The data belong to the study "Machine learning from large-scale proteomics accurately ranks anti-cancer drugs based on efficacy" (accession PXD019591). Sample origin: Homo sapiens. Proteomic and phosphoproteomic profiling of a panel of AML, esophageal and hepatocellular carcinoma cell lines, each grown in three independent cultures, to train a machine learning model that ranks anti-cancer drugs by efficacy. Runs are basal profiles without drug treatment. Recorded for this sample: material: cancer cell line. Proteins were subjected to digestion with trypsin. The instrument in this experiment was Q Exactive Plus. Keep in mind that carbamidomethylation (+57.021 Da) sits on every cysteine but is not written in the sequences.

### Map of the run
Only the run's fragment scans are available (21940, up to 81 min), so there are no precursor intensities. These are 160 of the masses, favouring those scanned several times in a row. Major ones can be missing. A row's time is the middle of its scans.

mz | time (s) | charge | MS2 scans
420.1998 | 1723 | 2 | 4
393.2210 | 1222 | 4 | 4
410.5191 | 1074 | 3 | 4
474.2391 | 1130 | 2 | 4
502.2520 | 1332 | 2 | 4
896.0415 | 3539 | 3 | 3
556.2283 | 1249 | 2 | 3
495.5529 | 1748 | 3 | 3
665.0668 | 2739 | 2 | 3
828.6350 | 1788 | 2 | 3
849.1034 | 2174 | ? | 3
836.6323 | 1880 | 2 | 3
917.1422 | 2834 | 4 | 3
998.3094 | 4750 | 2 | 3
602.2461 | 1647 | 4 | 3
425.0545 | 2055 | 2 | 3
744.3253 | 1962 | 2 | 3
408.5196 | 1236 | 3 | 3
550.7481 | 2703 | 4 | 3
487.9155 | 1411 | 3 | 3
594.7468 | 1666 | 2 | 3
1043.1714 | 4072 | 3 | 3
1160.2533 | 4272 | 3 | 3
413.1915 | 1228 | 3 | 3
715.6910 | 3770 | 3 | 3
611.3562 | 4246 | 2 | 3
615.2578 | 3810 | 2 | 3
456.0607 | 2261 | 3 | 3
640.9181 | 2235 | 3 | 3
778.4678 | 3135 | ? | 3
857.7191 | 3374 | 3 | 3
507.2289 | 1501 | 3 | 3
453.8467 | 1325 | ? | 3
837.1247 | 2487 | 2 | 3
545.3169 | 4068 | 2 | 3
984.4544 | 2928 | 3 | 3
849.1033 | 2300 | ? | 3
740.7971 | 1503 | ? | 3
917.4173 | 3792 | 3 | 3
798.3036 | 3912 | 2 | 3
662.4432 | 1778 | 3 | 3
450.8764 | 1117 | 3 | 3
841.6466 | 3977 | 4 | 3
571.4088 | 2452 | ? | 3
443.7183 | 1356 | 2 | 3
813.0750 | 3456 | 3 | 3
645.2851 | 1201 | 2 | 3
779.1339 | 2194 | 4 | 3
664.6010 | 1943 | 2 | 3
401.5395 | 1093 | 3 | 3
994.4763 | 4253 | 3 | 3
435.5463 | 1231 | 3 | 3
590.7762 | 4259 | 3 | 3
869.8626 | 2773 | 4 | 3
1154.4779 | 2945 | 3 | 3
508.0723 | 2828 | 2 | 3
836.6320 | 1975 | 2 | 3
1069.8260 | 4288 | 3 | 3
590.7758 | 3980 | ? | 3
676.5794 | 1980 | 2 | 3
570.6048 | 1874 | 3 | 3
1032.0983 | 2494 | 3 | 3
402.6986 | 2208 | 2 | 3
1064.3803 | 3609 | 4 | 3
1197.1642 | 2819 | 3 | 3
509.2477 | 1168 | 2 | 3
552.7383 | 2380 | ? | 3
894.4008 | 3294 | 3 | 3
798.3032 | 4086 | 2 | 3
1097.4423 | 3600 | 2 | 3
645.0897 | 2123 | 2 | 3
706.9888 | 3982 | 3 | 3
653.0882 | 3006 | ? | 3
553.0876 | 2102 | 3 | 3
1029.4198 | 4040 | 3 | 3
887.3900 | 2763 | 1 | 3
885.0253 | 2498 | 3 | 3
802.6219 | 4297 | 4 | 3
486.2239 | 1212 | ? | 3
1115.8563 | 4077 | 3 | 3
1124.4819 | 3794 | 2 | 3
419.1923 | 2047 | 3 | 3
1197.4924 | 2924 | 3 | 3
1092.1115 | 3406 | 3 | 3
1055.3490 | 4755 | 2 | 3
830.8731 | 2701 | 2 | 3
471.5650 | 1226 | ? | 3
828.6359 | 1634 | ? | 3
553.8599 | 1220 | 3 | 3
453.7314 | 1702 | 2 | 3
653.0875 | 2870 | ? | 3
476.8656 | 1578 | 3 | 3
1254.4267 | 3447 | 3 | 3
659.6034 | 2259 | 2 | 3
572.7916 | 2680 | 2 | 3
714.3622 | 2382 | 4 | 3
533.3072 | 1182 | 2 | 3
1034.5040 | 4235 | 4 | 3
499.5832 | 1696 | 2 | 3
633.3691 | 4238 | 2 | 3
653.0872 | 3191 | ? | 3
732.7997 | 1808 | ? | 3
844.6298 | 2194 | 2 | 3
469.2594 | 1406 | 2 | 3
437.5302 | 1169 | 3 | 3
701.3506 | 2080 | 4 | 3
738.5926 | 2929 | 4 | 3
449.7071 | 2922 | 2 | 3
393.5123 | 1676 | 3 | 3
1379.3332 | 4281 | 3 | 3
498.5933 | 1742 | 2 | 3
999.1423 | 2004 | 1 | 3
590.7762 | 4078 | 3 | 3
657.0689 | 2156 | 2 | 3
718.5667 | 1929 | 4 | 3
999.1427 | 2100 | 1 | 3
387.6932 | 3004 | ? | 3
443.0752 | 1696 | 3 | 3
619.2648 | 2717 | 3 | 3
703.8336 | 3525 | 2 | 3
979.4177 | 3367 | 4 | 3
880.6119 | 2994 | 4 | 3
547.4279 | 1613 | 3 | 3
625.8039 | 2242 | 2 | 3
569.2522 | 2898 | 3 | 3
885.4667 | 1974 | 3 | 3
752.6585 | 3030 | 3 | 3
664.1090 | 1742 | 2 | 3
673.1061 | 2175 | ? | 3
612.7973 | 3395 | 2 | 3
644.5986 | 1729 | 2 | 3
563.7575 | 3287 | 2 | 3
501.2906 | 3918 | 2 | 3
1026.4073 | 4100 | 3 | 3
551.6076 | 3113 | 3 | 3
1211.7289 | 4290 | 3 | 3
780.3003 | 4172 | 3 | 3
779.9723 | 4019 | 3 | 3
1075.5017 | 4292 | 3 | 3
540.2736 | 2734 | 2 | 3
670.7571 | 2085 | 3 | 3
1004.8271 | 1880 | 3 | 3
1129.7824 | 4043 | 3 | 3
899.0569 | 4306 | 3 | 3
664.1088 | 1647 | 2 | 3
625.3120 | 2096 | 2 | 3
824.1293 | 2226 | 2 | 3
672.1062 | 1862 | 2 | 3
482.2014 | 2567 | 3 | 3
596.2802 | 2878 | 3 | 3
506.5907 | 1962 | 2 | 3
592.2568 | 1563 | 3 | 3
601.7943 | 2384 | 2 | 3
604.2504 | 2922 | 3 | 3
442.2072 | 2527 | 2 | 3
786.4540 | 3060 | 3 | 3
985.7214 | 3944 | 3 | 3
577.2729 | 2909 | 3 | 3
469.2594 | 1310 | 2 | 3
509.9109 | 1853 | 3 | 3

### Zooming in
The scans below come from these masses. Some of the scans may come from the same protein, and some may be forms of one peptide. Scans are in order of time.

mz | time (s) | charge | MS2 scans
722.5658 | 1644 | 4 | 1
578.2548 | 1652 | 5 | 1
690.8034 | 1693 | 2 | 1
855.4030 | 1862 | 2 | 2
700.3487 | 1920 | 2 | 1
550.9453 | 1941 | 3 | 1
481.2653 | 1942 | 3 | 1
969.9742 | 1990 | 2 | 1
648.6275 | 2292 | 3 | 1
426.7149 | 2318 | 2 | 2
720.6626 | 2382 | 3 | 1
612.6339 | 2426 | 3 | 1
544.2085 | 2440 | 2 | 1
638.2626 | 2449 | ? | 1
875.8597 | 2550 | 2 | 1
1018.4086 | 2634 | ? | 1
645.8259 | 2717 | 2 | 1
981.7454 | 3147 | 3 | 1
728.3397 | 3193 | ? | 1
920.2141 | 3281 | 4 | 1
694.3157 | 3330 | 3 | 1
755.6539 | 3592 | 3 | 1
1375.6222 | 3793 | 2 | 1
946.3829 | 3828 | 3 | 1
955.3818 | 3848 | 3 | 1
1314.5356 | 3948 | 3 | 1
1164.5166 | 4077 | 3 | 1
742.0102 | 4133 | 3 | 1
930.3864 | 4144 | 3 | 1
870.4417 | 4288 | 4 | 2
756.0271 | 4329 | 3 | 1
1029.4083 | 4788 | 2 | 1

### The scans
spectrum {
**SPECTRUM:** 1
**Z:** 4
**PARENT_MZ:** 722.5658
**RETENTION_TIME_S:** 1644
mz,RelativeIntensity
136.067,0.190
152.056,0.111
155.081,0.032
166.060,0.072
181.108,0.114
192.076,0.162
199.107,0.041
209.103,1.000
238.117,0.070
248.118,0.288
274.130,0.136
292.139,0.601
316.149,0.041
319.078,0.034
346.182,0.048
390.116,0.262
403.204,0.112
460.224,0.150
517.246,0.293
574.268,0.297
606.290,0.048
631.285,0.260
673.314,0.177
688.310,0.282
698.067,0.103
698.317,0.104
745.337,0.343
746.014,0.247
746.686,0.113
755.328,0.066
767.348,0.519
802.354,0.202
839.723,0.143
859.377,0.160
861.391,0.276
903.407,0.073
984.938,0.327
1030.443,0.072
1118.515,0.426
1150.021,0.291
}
Fragment ions: 209.103 b2 | 292.139 b3-H3PO4 | 767.348 y28+++ | 745.337 y11 | 574.268 y8 | 517.246 y7 | 688.310 y10 | 390.116 b3 | 631.285 y9 | 802.354 y12 | 859.377 y13 | 460.224 y6 | 181.108 a2 | 403.204 y5 | 698.317 precursor-H3PO4++++ M+1 | 698.067 precursor-H3PO4++++ | 1030.443 y16 | 755.328 y21++ | 346.182 y4 | 199.107 PT internal | 316.149 y9++ | 319.078 HT(ph) internal | 155.081 PG internal
Ranked matches:
#1 AHT(ph)PTPGIYM(ox)GRPTHSGGGGGGGGGGGGGGGGR - 85%
Protein: Transformer-2 protein homolog alpha (TRA2A, Q13595)

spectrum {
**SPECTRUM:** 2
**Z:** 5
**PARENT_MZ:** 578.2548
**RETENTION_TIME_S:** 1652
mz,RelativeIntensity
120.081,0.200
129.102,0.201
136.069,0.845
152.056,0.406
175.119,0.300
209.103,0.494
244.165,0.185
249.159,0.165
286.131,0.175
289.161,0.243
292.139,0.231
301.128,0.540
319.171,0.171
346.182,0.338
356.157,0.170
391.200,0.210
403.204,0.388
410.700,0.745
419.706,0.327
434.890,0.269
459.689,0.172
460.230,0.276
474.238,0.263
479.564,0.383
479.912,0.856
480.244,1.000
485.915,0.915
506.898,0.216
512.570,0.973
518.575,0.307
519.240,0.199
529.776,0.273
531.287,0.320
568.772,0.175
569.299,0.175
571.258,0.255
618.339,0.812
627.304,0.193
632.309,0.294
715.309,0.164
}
Fragment ions: 209.103 b2 | 403.204 y5 | 346.182 y4 | 175.119 y1 | 460.230 y6 | 289.161 y3 | 292.139 b3-H3PO4
Ranked matches:
#1 AHT(ph)PTPGIYM(ox)GRPTHSGGGGGGGGGGGGGGGGR - 45%
#2 AHTPT(ph)PGIYM(ox)GRPTHSGGGGGGGGGGGGGGGGR - 10%
These differ only in where the modification sits.
Protein: Transformer-2 protein homolog alpha (TRA2A, Q13595), if the peptide is right

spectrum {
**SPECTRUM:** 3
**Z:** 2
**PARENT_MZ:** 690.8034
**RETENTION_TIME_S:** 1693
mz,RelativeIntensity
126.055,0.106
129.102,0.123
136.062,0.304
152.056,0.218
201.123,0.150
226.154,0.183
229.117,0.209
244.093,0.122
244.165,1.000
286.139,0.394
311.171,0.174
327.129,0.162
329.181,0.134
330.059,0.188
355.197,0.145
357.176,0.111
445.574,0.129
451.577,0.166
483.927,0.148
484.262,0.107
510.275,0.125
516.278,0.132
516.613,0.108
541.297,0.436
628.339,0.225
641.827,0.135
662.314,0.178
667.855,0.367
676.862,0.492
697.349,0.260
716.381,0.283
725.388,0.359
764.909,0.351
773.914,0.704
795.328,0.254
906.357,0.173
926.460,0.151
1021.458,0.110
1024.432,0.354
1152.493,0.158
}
Fragment ions: 244.165 y2 | 541.297 y5 | 286.139 b3 | 1024.432 y9 | 697.349 y7-H3PO4 | 795.328 y7 | 229.117 b2 | 226.154 y2-H2O | 906.357 y8-NH3 | 1152.493 y11 | 926.460 y9-H3PO4 | 201.123 a2 | 355.197 y3-H2O | 329.181 a4 | 129.102 y1-H2O | 244.093 DGA internal | 357.176 b4
Ranked matches:
#1 IDGATQS(ph)SPAEPK - 55%
#2 IDGATQSS(ph)PAEPK - 45%
These differ only in where the modification sits.
Protein: Leucine-rich repeat flightless-interacting protein 1 (LRRFIP1, Q32MZ4)

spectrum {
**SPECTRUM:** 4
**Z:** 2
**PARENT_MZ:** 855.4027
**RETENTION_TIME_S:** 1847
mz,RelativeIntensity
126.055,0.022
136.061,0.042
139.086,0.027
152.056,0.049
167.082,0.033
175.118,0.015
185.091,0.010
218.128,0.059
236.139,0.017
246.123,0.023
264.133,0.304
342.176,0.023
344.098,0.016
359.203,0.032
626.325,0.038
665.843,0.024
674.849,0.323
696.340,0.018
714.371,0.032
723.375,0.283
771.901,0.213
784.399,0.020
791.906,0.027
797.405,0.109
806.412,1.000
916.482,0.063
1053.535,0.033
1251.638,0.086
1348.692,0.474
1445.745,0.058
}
Fragment ions: 806.412 precursor-H3PO4++ | 1348.692 y13 | 674.849 y13++ | 264.133 b3-H3PO4 | 723.375 y14++ | 771.901 y15++ | 1251.638 y12 | 916.482 y9 | 1445.745 y14 | 626.325 y12++ | 1053.535 y10 | 167.082 b2-H3PO4 | 359.203 y3 | 714.371 y14-H2O++ | 665.843 y13-H2O++ | 342.176 y3-NH3 | 696.340 b7-H3PO4 | 344.098 b3-H2O | 175.118 y1 | 185.091 PS internal
Ranked matches:
#1 S(ph)PPPPTHSTQLGAPSR - 99%
Protein: Myocyte-specific enhancer factor 2D (MEF2D, Q14814)

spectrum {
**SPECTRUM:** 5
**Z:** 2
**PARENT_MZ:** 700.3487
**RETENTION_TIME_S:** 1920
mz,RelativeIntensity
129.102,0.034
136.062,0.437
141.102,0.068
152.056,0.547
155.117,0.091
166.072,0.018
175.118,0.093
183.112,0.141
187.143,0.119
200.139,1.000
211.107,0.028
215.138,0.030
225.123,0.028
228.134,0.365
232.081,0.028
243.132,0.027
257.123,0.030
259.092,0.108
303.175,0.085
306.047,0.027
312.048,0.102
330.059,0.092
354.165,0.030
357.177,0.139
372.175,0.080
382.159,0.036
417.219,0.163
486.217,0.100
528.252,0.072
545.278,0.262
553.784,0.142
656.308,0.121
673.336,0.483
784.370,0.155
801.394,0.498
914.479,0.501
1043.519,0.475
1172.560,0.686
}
Fragment ions: 200.139 a2 | 1172.560 y9 | 914.479 y7 | 801.394 y6 | 673.336 y5 | 1043.519 y8 | 228.134 b2 | 545.278 y4 | 417.219 y3 | 784.370 y6-NH3 | 357.177 b3 | 656.308 y5-NH3 | 259.092 EE internal | 486.217 b4 | 175.118 y1 | 303.175 y2 | 372.175 IEE internal | 528.252 y4-NH3 | 354.165 IEE-H2O internal | 257.123 QQ internal | 215.138 IE-CO internal | 225.123 IE-H2O internal | 211.107 b2-NH3 | 243.132 IE internal
Ranked matches:
#1 NIEELQQQNQR - 99%
Protein: Nucleoprotein TPR (TPR, P12270)

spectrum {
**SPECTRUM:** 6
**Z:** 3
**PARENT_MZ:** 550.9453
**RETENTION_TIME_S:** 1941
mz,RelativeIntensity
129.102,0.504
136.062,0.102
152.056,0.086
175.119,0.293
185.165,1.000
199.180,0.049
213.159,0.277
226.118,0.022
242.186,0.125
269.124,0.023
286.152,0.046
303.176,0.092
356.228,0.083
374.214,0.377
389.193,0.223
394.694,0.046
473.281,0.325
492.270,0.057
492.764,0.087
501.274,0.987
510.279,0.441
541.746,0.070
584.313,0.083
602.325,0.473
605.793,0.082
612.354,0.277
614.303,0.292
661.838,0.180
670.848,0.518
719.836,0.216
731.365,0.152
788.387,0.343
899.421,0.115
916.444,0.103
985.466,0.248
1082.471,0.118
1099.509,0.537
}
Fragment ions: 185.165 a2 | 1099.509 y10-H3PO4 | 670.848 y12-H3PO4++ | 602.325 y5 | 374.214 y3 | 788.387 y7 | 473.281 y4 | 175.119 y1 | 614.303 y11-H3PO4++ | 213.159 b2 | 985.466 y9-H3PO4 | 719.836 y12++ | 731.365 y6 | 242.186 LK internal | 899.421 y8-NH3 | 916.444 y8 | 303.176 y2 | 356.228 LKN internal | 584.313 y5-H2O | 286.152 y2-NH3 | 394.694 y7++
Ranked matches:
#1 VILKNS(ph)QGEEVAQR - 99%
Protein: Lamin-B1 (LMNB1, P20700)

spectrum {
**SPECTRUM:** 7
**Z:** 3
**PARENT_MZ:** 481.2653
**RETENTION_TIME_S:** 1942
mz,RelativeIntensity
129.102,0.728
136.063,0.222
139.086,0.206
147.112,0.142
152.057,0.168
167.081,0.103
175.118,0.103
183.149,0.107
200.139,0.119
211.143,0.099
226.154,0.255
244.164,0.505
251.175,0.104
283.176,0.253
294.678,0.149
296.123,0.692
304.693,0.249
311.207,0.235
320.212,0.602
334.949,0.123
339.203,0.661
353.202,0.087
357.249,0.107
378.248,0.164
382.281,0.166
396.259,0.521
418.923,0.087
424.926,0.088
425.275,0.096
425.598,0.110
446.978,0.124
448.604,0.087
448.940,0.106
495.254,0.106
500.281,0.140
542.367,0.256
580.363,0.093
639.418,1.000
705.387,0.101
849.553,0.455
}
Fragment ions: 639.418 y6 | 129.102 y1-H2O | 296.123 b3-H3PO4 | 320.212 y6++ | 396.259 LPGK internal | 244.164 y2 | 849.553 y8 | 542.367 y5 | 226.154 y2-H2O | 283.176 PGK internal | 147.112 y1 | 200.139 AK internal | 425.598 y12+++ | 183.149 PL-CO internal | 357.249 y3 | 495.254 b5-H3PO4 | 448.940 precursor-H3PO4+++ M+1 | 167.081 b2-H3PO4 | 705.387 b7-H3PO4 | 211.143 PL internal | 580.363 y11-H2O++ | 353.202 b7-H3PO4++ | 448.604 precursor-H3PO4+++
Ranked matches:
#1 S(ph)PEAKPLPGKLPK - 99%
Protein: 28S rRNA (cytosine(4447)-C(5))-methyltransferase (NOP2, P46087)

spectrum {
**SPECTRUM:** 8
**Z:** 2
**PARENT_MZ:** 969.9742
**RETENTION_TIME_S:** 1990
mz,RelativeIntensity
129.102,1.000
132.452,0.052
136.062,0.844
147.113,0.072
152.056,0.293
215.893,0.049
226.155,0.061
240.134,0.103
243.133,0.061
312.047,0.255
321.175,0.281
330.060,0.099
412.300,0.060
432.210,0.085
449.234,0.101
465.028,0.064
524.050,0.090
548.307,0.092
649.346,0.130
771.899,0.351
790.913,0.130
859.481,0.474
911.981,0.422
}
Fragment ions: 129.102 y1-H2O | 859.481 y8 | 321.175 y3 | 649.346 y6 | 449.234 y4 | 548.307 y5 | 432.210 y4-NH3 | 147.113 y1 | 243.133 b2
Ranked matches:
#1 LEKPETQSS(ph)PITVQSSK - 65%
#2 LEKPETQS(ph)SPITVQSSK - 15%
#3 LEKPET(ph)QSSPITVQSSK - 10%
These differ only in where the modification sits.
Protein: Integrator complex subunit 12 (INTS12, Q96CB8)

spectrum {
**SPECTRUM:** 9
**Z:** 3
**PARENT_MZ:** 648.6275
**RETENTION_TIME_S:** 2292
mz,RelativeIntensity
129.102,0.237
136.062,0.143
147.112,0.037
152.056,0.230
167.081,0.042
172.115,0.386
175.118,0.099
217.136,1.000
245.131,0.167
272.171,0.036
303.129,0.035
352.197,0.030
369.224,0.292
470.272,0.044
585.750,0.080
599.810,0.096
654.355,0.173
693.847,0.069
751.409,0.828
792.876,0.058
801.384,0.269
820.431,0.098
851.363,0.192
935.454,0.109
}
Fragment ions: 217.136 a2 | 751.409 y7 | 369.224 y3 | 801.384 y15-H3PO4++ | 654.355 y6 | 245.131 b2 | 935.454 y9-H3PO4 | 175.118 y1 | 820.431 y8-H3PO4 | 585.750 y10++ | 693.847 y13-H3PO4++ | 470.272 y4 | 272.171 y2 | 303.129 TNS internal | 352.197 y3-NH3
Ranked matches:
#1 MITNSLNHDS(ph)PPSTPPR - 99%
Protein: Uncharacterized protein C19orf47 (C19orf47, Q8N9M1)

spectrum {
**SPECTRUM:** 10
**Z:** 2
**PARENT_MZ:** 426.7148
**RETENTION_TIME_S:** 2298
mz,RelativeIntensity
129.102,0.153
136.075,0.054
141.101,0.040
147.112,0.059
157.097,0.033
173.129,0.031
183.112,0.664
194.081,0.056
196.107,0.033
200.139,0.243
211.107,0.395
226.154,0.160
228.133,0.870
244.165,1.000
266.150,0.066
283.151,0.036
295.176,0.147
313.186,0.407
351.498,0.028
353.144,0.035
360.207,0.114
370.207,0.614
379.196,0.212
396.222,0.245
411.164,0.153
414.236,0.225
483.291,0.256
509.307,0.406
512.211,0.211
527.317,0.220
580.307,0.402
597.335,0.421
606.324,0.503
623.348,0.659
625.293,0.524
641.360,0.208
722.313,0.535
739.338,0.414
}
Fragment ions: 244.165 y2 | 228.133 b2 | 722.313 y6-NH3 | 625.293 y5 | 739.338 y6 | 313.186 y3-H3PO4 | 211.107 b2-NH3 | 200.139 a2 | 414.236 y4-H3PO4 | 527.317 y5-H3PO4 | 512.211 y4 | 641.360 y6-H3PO4 | 226.154 y2-H2O | 411.164 y3 | 129.102 y1-H2O | 147.112 y1
Ranked matches:
#1 LNLTS(ph)PK - 99%
Protein: Isoform 6 of Ankyrin repeat and KH domain-containing protein 1 (ANKHD1, Q8IWZ3-6) (or a close relative)

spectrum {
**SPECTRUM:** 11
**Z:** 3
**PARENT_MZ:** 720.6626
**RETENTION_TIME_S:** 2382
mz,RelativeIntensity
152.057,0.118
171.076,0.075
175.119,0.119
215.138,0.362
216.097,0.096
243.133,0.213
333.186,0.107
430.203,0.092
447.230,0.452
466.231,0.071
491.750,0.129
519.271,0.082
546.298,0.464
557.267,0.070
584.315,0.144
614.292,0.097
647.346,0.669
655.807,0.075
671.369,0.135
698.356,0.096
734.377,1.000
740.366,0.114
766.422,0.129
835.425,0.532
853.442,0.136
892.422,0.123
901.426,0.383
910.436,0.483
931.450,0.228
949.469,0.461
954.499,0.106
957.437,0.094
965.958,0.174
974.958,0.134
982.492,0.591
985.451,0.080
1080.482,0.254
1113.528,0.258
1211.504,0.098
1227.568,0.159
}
Fragment ions: 734.377 y7 | 647.346 y6 | 982.492 b9-H3PO4 | 835.425 y8 | 910.436 y17-H3PO4++ | 546.298 y5 | 949.469 y9 | 447.230 y4 | 215.138 a2 | 1113.528 b10-H3PO4 | 1080.482 precursor++ | 931.450 y9-H2O | 243.133 b2 | 1227.568 b11-H3PO4 | 584.315 b5 | 974.958 y18-H3PO4++ | 766.422 b7-H3PO4 | 491.750 b9-H3PO4++ | 175.119 y1 | 333.186 y3 | 1211.504 b10 | 614.292 b11-H3PO4++ | 216.097 NT internal | 430.203 y4-NH3 | 466.231 y9-H2O++ | 557.267 b10-H3PO4++
Ranked matches:
#1 LENARLS(ph)SEMNTSTVNSAR - 75%
#2 LENARLSS(ph)EMNTSTVNSAR - 20%
These differ only in where the modification sits.
Protein: Lamin-B1 (LMNB1, P20700)

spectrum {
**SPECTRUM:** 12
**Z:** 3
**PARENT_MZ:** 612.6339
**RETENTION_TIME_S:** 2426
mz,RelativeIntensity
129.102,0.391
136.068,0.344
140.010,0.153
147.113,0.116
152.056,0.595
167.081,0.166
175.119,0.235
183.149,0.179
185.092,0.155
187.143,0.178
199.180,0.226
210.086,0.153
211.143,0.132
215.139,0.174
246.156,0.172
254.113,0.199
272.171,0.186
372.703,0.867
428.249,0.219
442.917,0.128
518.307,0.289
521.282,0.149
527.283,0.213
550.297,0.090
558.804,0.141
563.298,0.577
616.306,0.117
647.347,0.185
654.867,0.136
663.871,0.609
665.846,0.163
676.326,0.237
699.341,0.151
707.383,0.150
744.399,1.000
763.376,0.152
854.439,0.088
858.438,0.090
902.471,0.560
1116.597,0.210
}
Fragment ions: 744.399 y6 | 372.703 y6++ | 663.871 y12++ | 902.471 y8 | 129.102 y1-H2O | 518.307 y4 | 1116.597 y10 | 647.347 y5 | 183.149 PL-CO internal | 187.143 LT-CO internal | 215.139 LT internal | 167.081 PS-H2O internal | 185.092 PS internal | 707.383 y13++ | 558.804 y10++ | 654.867 y12-H2O++ | 211.143 PL internal | 147.113 y1
Ranked matches:
#1 ASS(ph)PSPLTIGTPESQRK - 65%
#2 AS(ph)SPSPLTIGTPESQRK - 30%
#3 ASSPS(ph)PLTIGTPESQRK - 5%
These differ only in where the modification sits.
Protein: mRNA-decapping enzyme 1A (DCP1A, Q9NPI6)

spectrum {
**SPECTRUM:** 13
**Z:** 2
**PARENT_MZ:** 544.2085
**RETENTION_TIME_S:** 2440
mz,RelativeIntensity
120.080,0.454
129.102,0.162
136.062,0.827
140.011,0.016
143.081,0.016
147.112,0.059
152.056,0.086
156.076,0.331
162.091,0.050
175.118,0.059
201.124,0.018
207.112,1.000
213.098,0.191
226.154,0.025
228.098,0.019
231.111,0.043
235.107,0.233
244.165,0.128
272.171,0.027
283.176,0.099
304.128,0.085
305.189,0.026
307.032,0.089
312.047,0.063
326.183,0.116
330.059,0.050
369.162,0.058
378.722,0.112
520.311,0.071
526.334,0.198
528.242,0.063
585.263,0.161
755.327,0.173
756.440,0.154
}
Fragment ions: 207.112 a2 | 120.080 F immonium | 156.076 y1 | 235.107 b2 | 213.098 y2 | 755.327 y8-H3PO4 | 585.263 y6 | 326.183 y3 | 304.128 b3-H3PO4 | 528.242 y5
Ranked matches:
#1 SFS(ph)TGSDLGH - 95%
#2 SFST(ph)GSDLGH - 5%
These differ only in where the modification sits.
Protein: Mitochondrial outer membrane protein SLC25A46 (SLC25A46, Q96AG3)

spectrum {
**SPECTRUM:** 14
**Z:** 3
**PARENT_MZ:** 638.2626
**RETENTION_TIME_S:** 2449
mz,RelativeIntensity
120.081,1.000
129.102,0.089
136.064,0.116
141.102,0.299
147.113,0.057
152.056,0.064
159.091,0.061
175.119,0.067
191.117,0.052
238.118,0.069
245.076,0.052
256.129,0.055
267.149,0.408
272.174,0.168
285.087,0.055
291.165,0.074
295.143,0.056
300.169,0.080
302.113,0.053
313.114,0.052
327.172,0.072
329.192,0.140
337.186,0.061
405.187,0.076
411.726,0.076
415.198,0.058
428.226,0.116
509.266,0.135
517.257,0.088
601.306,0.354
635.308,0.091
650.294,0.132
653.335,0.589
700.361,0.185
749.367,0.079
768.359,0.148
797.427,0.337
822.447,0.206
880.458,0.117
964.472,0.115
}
Fragment ions: 120.081 F immonium | 653.335 y6 | 267.149 a2 | 768.359 y7 | 428.226 y4 | 964.472 y9 | 129.102 y1-H2O | 517.257 y10-H3PO4++ | 291.165 y3 | 327.172 y6++ | 147.113 y1 | 295.143 b2 | 245.076 DE internal
Ranked matches:
#1 FFDENES(ph)PVDPQHGSK - 99%
Protein: Protein GOLM2 (GOLM2, Q6P4E1)

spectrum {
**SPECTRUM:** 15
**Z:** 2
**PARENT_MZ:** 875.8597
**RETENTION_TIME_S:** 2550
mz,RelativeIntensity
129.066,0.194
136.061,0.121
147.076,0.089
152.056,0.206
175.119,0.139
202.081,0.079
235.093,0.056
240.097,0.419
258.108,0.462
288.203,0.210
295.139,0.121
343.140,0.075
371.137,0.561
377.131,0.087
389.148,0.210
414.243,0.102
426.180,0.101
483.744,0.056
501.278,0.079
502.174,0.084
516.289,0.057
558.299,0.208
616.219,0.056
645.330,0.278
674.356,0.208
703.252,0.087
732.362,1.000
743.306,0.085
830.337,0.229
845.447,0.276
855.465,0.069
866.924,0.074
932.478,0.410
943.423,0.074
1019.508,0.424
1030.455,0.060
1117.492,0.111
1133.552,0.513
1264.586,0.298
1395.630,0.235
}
Fragment ions: 732.362 y8-H3PO4 | 371.137 b3-H2O | 1133.552 y12-H3PO4 | 258.108 b2 | 1019.508 y11-H3PO4 | 240.097 b2-H2O | 932.478 y10-H3PO4 | 1264.586 y13-H3PO4 | 645.330 y7-H3PO4 | 845.447 y9-H3PO4 | 1395.630 y14-H3PO4 | 830.337 y8 | 389.148 b3 | 288.203 y2 | 558.299 y6-H3PO4 | 175.119 y1 | 1117.492 y11 | 414.243 y4-H3PO4 | 377.131 MMN internal | 703.252 b6-H2O | 743.306 y7 | 502.174 b4-H2O | 501.278 y5-H3PO4 | 202.081 NS internal | 943.423 y9 | 1030.455 y10 | 616.219 b5-H2O
Ranked matches:
#1 EQMMNSSISSGSGS(ph)LR - 85%
#2 EQMMNSSISSGS(ph)GSLR - 15%
These differ only in where the modification sits.
Protein: Disks large homolog 1 (DLG1, Q12959)

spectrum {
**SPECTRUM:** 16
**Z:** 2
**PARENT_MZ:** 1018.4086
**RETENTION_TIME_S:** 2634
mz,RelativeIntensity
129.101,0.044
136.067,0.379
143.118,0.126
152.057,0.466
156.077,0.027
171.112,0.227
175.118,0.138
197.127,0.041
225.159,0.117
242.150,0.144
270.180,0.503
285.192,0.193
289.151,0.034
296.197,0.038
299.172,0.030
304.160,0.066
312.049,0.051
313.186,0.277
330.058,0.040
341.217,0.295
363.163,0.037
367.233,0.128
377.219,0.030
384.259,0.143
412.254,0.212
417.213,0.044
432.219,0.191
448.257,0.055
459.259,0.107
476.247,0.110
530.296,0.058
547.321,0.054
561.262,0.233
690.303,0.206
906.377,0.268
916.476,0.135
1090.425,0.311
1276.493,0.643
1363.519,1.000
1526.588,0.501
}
Fragment ions: 1363.519 y12-H3PO4 | 1276.493 y11-H3PO4 | 270.180 b3 | 1526.588 y13-H3PO4 | 1090.425 y9-H3PO4 | 341.217 b4 | 906.377 y7 | 561.262 y4 | 171.112 b2 | 412.254 b5 | 690.303 y5 | 432.219 y3 | 242.150 VAA internal | 384.259 a5 | 175.118 y1 | 143.118 a2 | 304.160 y2
Ranked matches:
#1 GLVAAYSGES(ph)DSEEEQER - 98%
Protein: RNA-binding protein 10 (RBM10, P98175)

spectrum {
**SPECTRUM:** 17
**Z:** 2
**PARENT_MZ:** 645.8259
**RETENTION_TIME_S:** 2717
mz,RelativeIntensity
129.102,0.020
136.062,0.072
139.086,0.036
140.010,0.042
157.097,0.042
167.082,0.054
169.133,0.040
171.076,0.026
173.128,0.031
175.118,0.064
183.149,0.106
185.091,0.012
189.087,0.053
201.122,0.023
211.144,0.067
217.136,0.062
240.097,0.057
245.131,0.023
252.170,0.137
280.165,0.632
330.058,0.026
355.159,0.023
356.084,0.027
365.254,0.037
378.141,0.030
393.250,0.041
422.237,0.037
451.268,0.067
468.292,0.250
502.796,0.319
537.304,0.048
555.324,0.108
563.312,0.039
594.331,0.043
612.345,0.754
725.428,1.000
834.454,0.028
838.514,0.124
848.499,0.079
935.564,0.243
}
Fragment ions: 725.428 y7 | 612.345 y6 | 502.796 y10-H3PO4++ | 468.292 y4 | 935.564 y9 | 838.514 y8 | 555.324 y5 | 183.149 PI-CO internal | 211.144 PI internal | 451.268 y4-NH3 | 175.118 y1 | 167.082 SP-H2O internal | 189.087 b2 | 594.331 y6-H2O | 157.097 SP-CO internal | 378.141 S(ph)PI internal | 356.084 b3 | 171.076 b2-H2O | 355.159 b4-H3PO4 | 185.091 SP internal
Ranked matches:
#1 STS(ph)PIIGSPPVR - 99%
Protein: Protein PAT1 homolog 1 (PATL1, Q86TB9)

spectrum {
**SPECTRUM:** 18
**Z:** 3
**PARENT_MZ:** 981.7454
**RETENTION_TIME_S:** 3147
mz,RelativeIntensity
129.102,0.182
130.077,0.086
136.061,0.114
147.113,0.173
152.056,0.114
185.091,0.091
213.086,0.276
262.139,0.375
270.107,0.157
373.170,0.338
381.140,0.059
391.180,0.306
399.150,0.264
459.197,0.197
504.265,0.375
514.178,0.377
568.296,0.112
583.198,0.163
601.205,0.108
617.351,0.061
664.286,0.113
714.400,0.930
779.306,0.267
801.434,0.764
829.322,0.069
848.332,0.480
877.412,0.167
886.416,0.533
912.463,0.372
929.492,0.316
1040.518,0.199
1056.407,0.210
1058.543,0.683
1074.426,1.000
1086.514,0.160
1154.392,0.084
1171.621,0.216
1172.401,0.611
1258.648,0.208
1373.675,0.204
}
Fragment ions: 1074.426 b10-H3PO4 | 714.400 y6 | 801.434 y7 | 1058.543 y9 | 1172.401 b10 | 886.416 y16++ | 848.332 b8-H3PO4 | 514.178 PDGED internal | 504.265 b5 | 262.139 y2 | 912.463 y8-NH3 | 373.170 y3-H2O | 929.492 y8 | 391.180 y3 | 213.086 PD internal | 779.306 b7 | 399.150 EPDG internal | 1171.621 y10 | 1258.648 y11 | 1373.675 y12 | 1040.518 y9-H2O | 129.102 y1-H2O | 147.113 y1 | 877.412 y16-H2O++ | 270.107 PDG internal | 664.286 b6 | 568.296 PLLED internal | 601.205 PDGEDS internal | 185.091 SP internal | 1154.392 b10-H2O | 617.351 y5
Ranked matches:
#1 KGFNGCDS(ph)PEPDGEDSLEQSPLLEDK - 99%
Protein: Myocyte-specific enhancer factor 2D (MEF2D, Q14814)

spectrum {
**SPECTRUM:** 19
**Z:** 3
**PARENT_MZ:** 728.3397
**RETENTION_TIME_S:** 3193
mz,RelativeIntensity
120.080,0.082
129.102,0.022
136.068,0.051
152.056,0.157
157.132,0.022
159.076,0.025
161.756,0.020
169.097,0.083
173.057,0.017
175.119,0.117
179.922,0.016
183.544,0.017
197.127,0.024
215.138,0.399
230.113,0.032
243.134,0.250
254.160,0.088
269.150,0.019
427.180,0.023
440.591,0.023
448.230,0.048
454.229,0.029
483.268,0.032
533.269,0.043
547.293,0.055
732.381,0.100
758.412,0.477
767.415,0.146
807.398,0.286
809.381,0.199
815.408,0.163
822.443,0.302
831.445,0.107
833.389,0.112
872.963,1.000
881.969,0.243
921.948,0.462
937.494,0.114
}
Fragment ions: 921.948 y17-H3PO4++ | 215.138 a2 | 807.398 y14-H2O++ | 243.134 b2 | 815.408 y7-H3PO4 | 767.415 y14-H3PO4++ | 175.119 y1 | 831.445 y16-H3PO4++ | 732.381 y6 | 547.293 y4 | 448.230 y3 | 454.229 b5-H3PO4
Ranked matches:
#1 LET(ph)GAPRPPATVT(ph)NAVSWR - 80%
#2 LET(ph)GAPRPPAT(ph)VTNAVSWR - 10%
These differ only in where the modification sits.
Protein: AP-1 complex subunit mu-1 (AP1M1, Q9BXS5)

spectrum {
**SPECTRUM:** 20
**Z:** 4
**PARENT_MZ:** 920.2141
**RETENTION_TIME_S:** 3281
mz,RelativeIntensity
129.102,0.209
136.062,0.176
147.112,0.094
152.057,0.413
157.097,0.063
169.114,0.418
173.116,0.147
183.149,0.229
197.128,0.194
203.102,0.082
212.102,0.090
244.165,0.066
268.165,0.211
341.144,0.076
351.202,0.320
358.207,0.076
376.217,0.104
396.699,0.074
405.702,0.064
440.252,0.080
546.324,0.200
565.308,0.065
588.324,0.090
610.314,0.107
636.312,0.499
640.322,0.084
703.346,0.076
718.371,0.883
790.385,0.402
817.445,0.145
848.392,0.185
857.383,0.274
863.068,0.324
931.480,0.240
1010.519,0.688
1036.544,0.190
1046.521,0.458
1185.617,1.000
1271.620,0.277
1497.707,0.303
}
Fragment ions: 1185.617 y23-H3PO4++ | 718.371 y7 | 1010.519 y19++ | 636.312 y12++ | 790.385 y15-NH3++ | 351.202 b4-H2O | 1497.707 y14 | 1271.620 y12 | 931.480 y9 | 268.165 APV internal | 129.102 y1-H2O | 546.324 y5 | 197.128 PV internal | 817.445 y8 | 610.314 b7-H2O | 376.217 y3 | 147.112 y1 | 212.102 PN internal | 440.252 b5 | 341.144 EPN internal | 358.207 y3-H2O | 157.097 VG internal
Ranked matches:
#1 TAPVASTPSSTPIPALS(ph)PPTKVPEPNENVGDAVQTK - 85%
Protein: Pogo transposable element with ZNF domain (POGZ, Q7Z3K3)

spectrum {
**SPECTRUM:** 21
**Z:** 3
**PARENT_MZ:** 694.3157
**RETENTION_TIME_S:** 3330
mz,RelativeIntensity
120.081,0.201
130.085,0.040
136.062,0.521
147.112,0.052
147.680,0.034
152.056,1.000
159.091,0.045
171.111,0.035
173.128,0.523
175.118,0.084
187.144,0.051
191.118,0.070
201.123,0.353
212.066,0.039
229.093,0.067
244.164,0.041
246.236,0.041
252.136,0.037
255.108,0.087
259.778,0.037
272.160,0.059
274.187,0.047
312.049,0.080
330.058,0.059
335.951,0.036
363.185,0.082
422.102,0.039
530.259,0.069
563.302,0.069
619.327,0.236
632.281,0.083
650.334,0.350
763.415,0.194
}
Fragment ions: 173.128 a2 | 201.123 b2 | 650.334 y6 | 120.081 F immonium | 763.415 y7 | 363.185 y3 | 530.259 b5-H2O | 563.302 y5 | 272.160 b3 | 147.112 y1 | 244.164 a3 | 130.085 y1-NH3
Ranked matches:
#1 SLAFEEGSQS(ph)TTISSLSEK - 45%
#2 SLAFEEGS(ph)QSTTISSLSEK - 20%
#3 SLAFEEGSQST(ph)TISSLSEK - 15%
#4 SLAFEEGSQSTT(ph)ISSLSEK - 5%
These differ only in where the modification sits.
Protein: Serine-protein kinase ATM (ATM, Q13315)

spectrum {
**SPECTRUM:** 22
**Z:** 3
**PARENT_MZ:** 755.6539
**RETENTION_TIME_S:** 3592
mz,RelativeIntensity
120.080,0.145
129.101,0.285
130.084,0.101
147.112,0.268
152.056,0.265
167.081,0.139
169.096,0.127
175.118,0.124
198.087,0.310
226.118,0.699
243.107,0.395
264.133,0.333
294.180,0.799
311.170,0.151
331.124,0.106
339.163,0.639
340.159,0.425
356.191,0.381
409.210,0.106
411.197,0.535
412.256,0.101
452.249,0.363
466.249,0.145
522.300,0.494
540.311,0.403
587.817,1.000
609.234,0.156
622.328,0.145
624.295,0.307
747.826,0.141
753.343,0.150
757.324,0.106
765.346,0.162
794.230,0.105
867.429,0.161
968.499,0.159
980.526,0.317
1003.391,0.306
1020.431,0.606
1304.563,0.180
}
Fragment ions: 294.180 y2 | 339.163 b3-NH3 | 411.197 APQN internal | 522.300 b5-H2O | 340.159 PQN internal | 540.311 b5 | 243.107 b2 | 356.191 b3 | 452.249 b4-NH3 | 624.295 y5 | 129.101 y1-H2O | 147.112 y1 | 609.234 y10-H3PO4++ | 753.343 y6 | 120.080 F immonium | 331.124 TND internal | 409.210 y3 | 412.256 NLLA internal | 130.084 y1-NH3
Ranked matches:
#1 QNLLAPQNAVS(ph)S(ph)EETNDFK - 98%
Protein: Osteopontin (SPP1, P10451)

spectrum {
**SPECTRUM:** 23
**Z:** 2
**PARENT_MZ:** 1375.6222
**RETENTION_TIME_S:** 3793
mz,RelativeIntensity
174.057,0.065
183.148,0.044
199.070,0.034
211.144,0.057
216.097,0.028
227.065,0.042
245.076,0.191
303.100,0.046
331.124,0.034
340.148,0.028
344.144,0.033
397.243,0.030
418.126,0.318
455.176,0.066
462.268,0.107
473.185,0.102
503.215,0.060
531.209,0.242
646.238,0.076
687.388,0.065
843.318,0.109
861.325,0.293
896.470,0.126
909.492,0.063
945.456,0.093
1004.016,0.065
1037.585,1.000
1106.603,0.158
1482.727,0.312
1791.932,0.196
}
Fragment ions: 1037.585 y9 | 418.126 b3 | 1482.727 y14-H3PO4 | 861.325 b7 | 531.209 b4 | 1791.932 y17-H3PO4 | 245.076 ED internal | 1106.603 y10-H3PO4 | 896.470 y17-H3PO4++ | 843.318 b7-H2O | 462.268 y4 | 473.185 EDLD internal | 945.456 y17++ | 646.238 b5 | 1004.016 y19-H3PO4++ | 174.057 b1 | 503.215 a4 | 211.144 PL internal | 303.100 b2 | 183.148 PL-CO internal | 227.065 ED-H2O internal | 331.124 DQS internal | 344.144 DLD internal | 397.243 SPLV internal | 216.097 QS internal
Ranked matches:
#1 (ac)-MEDLDQSPLVSSSDS(ph)PPRPQPAFK - 90%
Protein: Reticulon-4 (RTN4, Q9NQC3)

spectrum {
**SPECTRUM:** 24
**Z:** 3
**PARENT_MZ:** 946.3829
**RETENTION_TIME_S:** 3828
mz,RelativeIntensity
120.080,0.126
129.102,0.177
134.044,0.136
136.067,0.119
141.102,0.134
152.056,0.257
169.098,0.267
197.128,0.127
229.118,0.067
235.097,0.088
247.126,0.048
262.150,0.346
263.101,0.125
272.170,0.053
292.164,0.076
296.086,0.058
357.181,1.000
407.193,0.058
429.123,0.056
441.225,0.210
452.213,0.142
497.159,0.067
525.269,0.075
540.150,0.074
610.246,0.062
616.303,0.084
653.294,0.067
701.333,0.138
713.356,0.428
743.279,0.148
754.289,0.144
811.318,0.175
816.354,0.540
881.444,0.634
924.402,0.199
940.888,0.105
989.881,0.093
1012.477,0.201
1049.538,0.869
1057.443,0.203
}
Fragment ions: 816.354 b6 | 1057.443 y9 | 1012.477 b8 | 743.279 y6 | 701.333 b5 | 134.044 y1 | 120.080 F immonium | 989.881 b16-NH3++ | 292.164 b2 | 229.118 y2-H2O | 497.159 HDDE internal | 407.193 b3 | 247.126 y2
Ranked matches:
#1 YKDFFDPVES(ph)DEDITNVHDDELD - 85%
Protein: U3 small nucleolar ribonucleoprotein protein MPP10 (MPHOSPH10, O00566)

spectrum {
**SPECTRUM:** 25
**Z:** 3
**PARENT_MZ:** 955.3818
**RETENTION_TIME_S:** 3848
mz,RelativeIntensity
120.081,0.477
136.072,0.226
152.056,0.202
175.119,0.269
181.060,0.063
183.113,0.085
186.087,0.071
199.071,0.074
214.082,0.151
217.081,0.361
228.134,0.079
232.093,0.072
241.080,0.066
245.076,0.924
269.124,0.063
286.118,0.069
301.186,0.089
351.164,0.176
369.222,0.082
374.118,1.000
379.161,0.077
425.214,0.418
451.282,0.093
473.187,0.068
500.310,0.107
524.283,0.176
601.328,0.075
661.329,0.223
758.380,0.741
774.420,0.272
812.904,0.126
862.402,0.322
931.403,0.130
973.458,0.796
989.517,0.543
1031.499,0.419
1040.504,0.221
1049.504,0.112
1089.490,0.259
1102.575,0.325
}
Fragment ions: no assignments
Ranked matches: unidentified

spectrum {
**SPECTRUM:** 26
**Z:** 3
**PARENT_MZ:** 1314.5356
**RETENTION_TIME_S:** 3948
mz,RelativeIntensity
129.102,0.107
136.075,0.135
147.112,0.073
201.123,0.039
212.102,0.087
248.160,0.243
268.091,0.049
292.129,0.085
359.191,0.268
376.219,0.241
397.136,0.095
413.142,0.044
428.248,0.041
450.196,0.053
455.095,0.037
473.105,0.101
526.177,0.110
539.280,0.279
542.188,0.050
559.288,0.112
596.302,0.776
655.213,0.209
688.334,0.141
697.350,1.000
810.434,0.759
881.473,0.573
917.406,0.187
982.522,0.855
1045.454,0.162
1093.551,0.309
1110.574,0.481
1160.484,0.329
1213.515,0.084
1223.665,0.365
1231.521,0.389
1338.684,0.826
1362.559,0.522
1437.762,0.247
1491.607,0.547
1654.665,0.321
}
Fragment ions: 697.350 y6 | 982.522 y9 | 1338.684 y12 | 596.302 y5 | 810.434 y7 | 881.473 y8 | 1491.607 b13 | 1362.559 b12 | 1110.574 y10 | 1231.521 b11 | 1223.665 y11 | 1160.484 b10 | 1654.665 b14 | 1093.551 y10-NH3 | 539.280 y4 | 359.191 y3-NH3 | 1437.762 y13 | 248.160 y2 | 376.219 y3 | 917.406 b8 | 1045.454 b9 | 688.334 b6 | 136.075 Y immonium | 559.288 b5 | 129.102 y1-H2O | 292.129 YQ internal | 1213.515 b11-H2O | 147.112 y1 | 450.196 b8-H2O++ | 428.248 b4
Ranked matches:
#1 KGELMENDQDAMEYS(ph)S(ph)EEEEVDLQTALTGYQTK - 80%
#2 KGELMENDQDAMEY(ph)SS(ph)EEEEVDLQTALTGYQTK - 10%
#3 KGELMENDQDAMEY(ph)S(ph)SEEEEVDLQTALTGYQTK - 5%
These differ only in where the modification sits.
Protein: Probable ATP-dependent RNA helicase DDX46 (DDX46, Q7L014)

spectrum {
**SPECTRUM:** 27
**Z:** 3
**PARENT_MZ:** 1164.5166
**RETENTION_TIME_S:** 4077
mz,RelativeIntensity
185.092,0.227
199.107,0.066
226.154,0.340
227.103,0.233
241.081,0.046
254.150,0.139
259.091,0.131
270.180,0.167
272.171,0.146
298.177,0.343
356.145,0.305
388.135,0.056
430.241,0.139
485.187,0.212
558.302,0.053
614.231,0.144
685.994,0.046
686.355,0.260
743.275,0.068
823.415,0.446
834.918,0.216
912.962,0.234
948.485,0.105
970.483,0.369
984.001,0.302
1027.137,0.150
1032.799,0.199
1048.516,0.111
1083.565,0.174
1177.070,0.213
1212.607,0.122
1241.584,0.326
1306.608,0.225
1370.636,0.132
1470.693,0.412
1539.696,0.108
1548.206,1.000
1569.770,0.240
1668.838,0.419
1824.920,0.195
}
Fragment ions: 823.415 y7 | 1668.838 y14 | 1470.693 y12 | 970.483 y8 | 298.177 b3-H3PO4 | 356.145 PEE internal | 984.001 y18++ | 686.355 y6 | 1569.770 y13 | 912.962 y16++ | 227.103 PE internal | 185.092 b2-H3PO4 | 1306.608 y23++ | 834.918 y14++ | 485.187 PEEE internal | 1032.799 y27+++ | 1824.920 y16 | 1083.565 y9 | 272.171 y2 | 614.231 PEEEE internal | 430.241 y4 | 259.091 EE internal | 1212.607 y10 | 1048.516 y19++ | 1539.696 y27-H2O++ | 948.485 y17++ | 743.275 PEEEEE internal | 199.107 TP internal | 388.135 EEE internal | 558.302 y5 | 241.081 EE-H2O internal
Ranked matches:
#1 TT(ph)IPEEEEEEEEAAGVVVEEELFHQQGTPR - 80%
#2 T(ph)TIPEEEEEEEEAAGVVVEEELFHQQGTPR - 20%
These differ only in where the modification sits.
Protein: Lamin-B1 (LMNB1, P20700)

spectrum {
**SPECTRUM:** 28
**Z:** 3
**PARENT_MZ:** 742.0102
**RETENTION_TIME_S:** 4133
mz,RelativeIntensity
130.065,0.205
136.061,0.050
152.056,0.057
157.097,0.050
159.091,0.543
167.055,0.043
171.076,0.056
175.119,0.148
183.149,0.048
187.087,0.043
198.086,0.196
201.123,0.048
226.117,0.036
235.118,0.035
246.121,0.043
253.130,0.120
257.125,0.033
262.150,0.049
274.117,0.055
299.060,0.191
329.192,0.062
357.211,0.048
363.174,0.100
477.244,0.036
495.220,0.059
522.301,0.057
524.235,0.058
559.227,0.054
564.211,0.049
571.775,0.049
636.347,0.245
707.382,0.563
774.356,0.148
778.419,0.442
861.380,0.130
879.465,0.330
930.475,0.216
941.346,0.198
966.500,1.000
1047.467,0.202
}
Fragment ions: 966.500 y9 | 707.382 y6 | 159.091 W immonium | 778.419 y7 | 879.465 y8 | 636.347 y5 | 1047.467 b11-H3PO4 | 941.346 b10-H2O | 774.356 b9-H3PO4 | 175.119 y1 | 861.380 b10-H3PO4 | 363.174 b4-H3PO4 | 524.235 b11-H3PO4++ | 522.301 y4 | 274.117 SW internal | 157.097 b2 | 564.211 b11-H2O++ | 262.150 y2 | 201.123 LS internal | 246.121 SW-CO internal | 226.117 b3-H3PO4 | 235.118 HP internal | 257.125 AAN internal
Ranked matches:
#1 VGS(ph)HPEGGASWLSTAANFLSR - 98%
Protein: Armadillo repeat-containing protein 1 (ARMC1, Q9NVT9)

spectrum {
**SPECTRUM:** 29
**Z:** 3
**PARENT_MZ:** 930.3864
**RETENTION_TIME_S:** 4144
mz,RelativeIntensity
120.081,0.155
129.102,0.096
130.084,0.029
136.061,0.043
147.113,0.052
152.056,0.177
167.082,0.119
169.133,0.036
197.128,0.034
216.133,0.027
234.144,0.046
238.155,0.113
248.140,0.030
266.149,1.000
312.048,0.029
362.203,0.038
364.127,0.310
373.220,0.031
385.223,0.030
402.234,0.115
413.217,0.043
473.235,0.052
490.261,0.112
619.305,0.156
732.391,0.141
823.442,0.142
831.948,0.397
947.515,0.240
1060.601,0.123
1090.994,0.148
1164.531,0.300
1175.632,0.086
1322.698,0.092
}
Fragment ions: 266.149 b3-H3PO4 | 364.127 b3 | 1164.531 y20-H3PO4++ | 947.515 y8 | 619.305 y5 | 120.081 F immonium | 1090.994 y19-H3PO4++ | 732.391 y6 | 1060.601 y9 | 167.082 b2-H3PO4 | 490.261 y4 | 129.102 y1-H2O | 1322.698 y11 | 1175.632 y10 | 473.235 y4-NH3 | 147.113 y1 | 234.144 y2 | 413.217 b4-H3PO4 | 362.203 y3 | 169.133 PV-CO internal | 197.128 PV internal | 130.084 y1-NH3 | 216.133 y2-H2O
Ranked matches:
#1 S(ph)PVFSDEDS(ph)DLDFDISKLEQQSK - 65%
#2 S(ph)PVFS(ph)DEDSDLDFDISKLEQQSK - 35%
These differ only in where the modification sits.
Protein: U3 small nucleolar ribonucleoprotein protein MPP10 (MPHOSPH10, O00566)

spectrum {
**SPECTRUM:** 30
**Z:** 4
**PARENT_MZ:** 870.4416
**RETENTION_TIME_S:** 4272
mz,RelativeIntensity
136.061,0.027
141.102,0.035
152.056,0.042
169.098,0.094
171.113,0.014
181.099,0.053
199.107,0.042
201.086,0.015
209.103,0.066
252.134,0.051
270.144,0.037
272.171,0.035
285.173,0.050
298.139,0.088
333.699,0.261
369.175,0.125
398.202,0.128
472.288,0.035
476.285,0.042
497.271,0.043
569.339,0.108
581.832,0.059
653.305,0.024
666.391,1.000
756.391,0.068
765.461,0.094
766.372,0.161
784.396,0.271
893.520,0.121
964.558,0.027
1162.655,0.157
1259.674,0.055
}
Fragment ions: 666.391 y6 | 784.396 b7 | 333.699 y6++ | 1162.655 y11 | 398.202 PTAQ internal | 369.175 PAEA internal | 893.520 y8 | 569.339 y5 | 765.461 y7 | 169.098 AP internal | 298.139 PAE internal | 209.103 b2 | 581.832 y11++ | 1259.674 b12-H3PO4 | 181.099 PT-H2O internal | 252.134 APT-H2O internal | 285.173 y5++ | 497.271 PTAQV internal | 199.107 PT internal | 270.144 APT internal | 272.171 y2 | 472.288 y4 | 141.102 AP-CO internal | 964.558 y9 | 653.305 b6-H2O | 201.086 AE internal | 171.113 PT-CO internal
Ranked matches:
#1 HAPTYTIPLS(ph)PVLS(ph)PTLPAEAPTAQVPPSLPR - 75%
#2 HAPTYTIPLS(ph)PVLSPT(ph)LPAEAPTAQVPPSLPR - 10%
These differ only in where the modification sits.
Protein: mRNA-decapping enzyme 1A (DCP1A, Q9NPI6)

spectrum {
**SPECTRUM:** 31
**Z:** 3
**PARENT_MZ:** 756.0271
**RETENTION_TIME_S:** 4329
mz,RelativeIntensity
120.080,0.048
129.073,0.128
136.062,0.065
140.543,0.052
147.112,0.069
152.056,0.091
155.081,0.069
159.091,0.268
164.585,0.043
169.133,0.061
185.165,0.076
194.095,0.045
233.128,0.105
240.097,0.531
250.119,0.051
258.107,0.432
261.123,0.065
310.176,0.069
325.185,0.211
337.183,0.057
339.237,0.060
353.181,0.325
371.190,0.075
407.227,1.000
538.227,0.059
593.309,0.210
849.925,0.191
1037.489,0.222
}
Fragment ions: 407.227 y3 | 240.097 b2-H2O | 258.107 b2 | 353.181 b3-H2O | 159.091 W immonium | 1037.489 y8 | 593.309 y4 | 849.925 y15-H3PO4++ | 233.128 PY-CO internal | 371.190 b3 | 147.112 y1 | 155.081 GP internal | 310.176 y2 | 261.123 PY internal
Ranked matches:
#1 EQIVGPLES(ph)PVEDSLWPYK - 90%
Protein: Deoxynucleoside triphosphate triphosphohydrolase SAMHD1 (SAMHD1, Q9Y3Z3)

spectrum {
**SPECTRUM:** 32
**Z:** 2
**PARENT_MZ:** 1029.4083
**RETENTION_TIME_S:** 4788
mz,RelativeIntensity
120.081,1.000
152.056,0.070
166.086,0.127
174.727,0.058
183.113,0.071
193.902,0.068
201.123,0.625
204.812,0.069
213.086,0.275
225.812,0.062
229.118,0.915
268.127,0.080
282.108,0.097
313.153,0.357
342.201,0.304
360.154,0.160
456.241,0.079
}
Fragment ions: 120.081 F immonium | 229.118 b2 | 201.123 a2 | 313.153 y2 | 342.201 b3 | 213.086 PD internal | 360.154 PDF internal | 166.086 y1 | 456.241 b4
Ranked matches:
#1 DILNPDSSM(ox)ETS(ph)PDFFF - 70%
#2 DILNPDSSM(ox)ET(ph)SPDFFF - 5%
#3 DILNPDSS(ph)M(ox)ETSPDFFF - 5%
#4 DILNPDS(ph)SM(ox)ETSPDFFF - 5%
These differ only in where the modification sits.
Protein: Gamma-interferon-inducible protein 16 (IFI16, Q16666)

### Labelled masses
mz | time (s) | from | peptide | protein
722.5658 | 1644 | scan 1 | AHT(ph)PTPGIYM(ox)GRPTHSGGGGGGGGGGGGGGGGR | TRA2A
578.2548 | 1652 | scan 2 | AHT(ph)PTPGIYM(ox)GRPTHSGGGGGGGGGGGGGGGGR (only a guess) | TRA2A, if the peptide is right
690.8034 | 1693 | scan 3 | IDGATQS(ph)SPAEPK (site uncertain) | LRRFIP1
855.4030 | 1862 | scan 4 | S(ph)PPPPTHSTQLGAPSR | MEF2D
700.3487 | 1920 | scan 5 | NIEELQQQNQR | TPR
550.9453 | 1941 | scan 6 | VILKNS(ph)QGEEVAQR | LMNB1
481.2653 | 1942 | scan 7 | S(ph)PEAKPLPGKLPK | NOP2
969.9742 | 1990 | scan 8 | LEKPETQSS(ph)PITVQSSK (site uncertain) | INTS12
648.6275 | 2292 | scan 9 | MITNSLNHDS(ph)PPSTPPR | C19orf47
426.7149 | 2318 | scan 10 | LNLTS(ph)PK | ANKHD1 (or a close relative)
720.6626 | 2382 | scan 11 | LENARLS(ph)SEMNTSTVNSAR (site uncertain) | LMNB1
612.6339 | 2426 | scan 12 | ASS(ph)PSPLTIGTPESQRK (site uncertain) | DCP1A
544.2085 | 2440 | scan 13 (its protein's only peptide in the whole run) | SFS(ph)TGSDLGH (site uncertain) | SLC25A46 (rests on one peptide)
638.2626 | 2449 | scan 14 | FFDENES(ph)PVDPQHGSK | GOLM2
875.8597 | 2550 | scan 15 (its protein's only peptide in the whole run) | EQMMNSSISSGSGS(ph)LR (site uncertain) | DLG1 (rests on one peptide)
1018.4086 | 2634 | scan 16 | GLVAAYSGES(ph)DSEEEQER | RBM10
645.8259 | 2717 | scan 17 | STS(ph)PIIGSPPVR | PATL1
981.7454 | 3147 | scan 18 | KGFNGCDS(ph)PEPDGEDSLEQSPLLEDK | MEF2D
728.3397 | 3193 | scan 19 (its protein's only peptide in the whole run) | LET(ph)GAPRPPATVT(ph)NAVSWR (site uncertain) | AP1M1 (rests on one peptide)
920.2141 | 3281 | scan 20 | TAPVASTPSSTPIPALS(ph)PPTKVPEPNENVGDAVQTK | POGZ
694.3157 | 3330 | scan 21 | SLAFEEGSQS(ph)TTISSLSEK (site uncertain) | ATM
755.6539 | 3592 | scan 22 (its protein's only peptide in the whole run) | QNLLAPQNAVS(ph)S(ph)EETNDFK | SPP1 (rests on one peptide)
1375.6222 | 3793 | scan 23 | (ac)-MEDLDQSPLVSSSDS(ph)PPRPQPAFK | RTN4
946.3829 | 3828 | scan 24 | YKDFFDPVES(ph)DEDITNVHDDELD | MPHOSPH10
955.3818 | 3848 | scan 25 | not assigned | -
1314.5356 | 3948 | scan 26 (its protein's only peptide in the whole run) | KGELMENDQDAMEYS(ph)S(ph)EEEEVDLQTALTGYQTK (site uncertain) | DDX46 (rests on one peptide)
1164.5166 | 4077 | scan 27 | TT(ph)IPEEEEEEEEAAGVVVEEELFHQQGTPR (site uncertain) | LMNB1
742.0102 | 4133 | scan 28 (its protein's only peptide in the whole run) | VGS(ph)HPEGGASWLSTAANFLSR | ARMC1 (rests on one peptide)
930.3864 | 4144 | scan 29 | S(ph)PVFSDEDS(ph)DLDFDISKLEQQSK (site uncertain) | MPHOSPH10
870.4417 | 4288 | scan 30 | HAPTYTIPLS(ph)PVLS(ph)PTLPAEAPTAQVPPSLPR (site uncertain) | DCP1A
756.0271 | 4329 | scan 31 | EQIVGPLES(ph)PVEDSLWPYK | SAMHD1
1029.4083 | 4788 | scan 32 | DILNPDSSM(ox)ETS(ph)PDFFF (site uncertain) | IFI16

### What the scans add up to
- Scans 4 and 18: 2 peptides of Myocyte-specific enhancer factor 2D (MEF2D, Q14814). These scans cover residues 91-116 and 251-266 of its 521 residues.
- Scans 6, 11 and 27: 3 peptides of Lamin-B1 (LMNB1, P20700). These scans cover residues 272-290, 529-542 and 548-577 of its 586 residues.
- Scans 12 and 30: 2 peptides of mRNA-decapping enzyme 1A (DCP1A, Q9NPI6). These scans cover residues 306-337 and 521-537 of its 582 residues.
- Scans 24 and 29: 2 peptides of U3 small nucleolar ribonucleoprotein protein MPP10 (MPHOSPH10, O00566). These scans cover residues 163-185 and 266-288 of its 681 residues.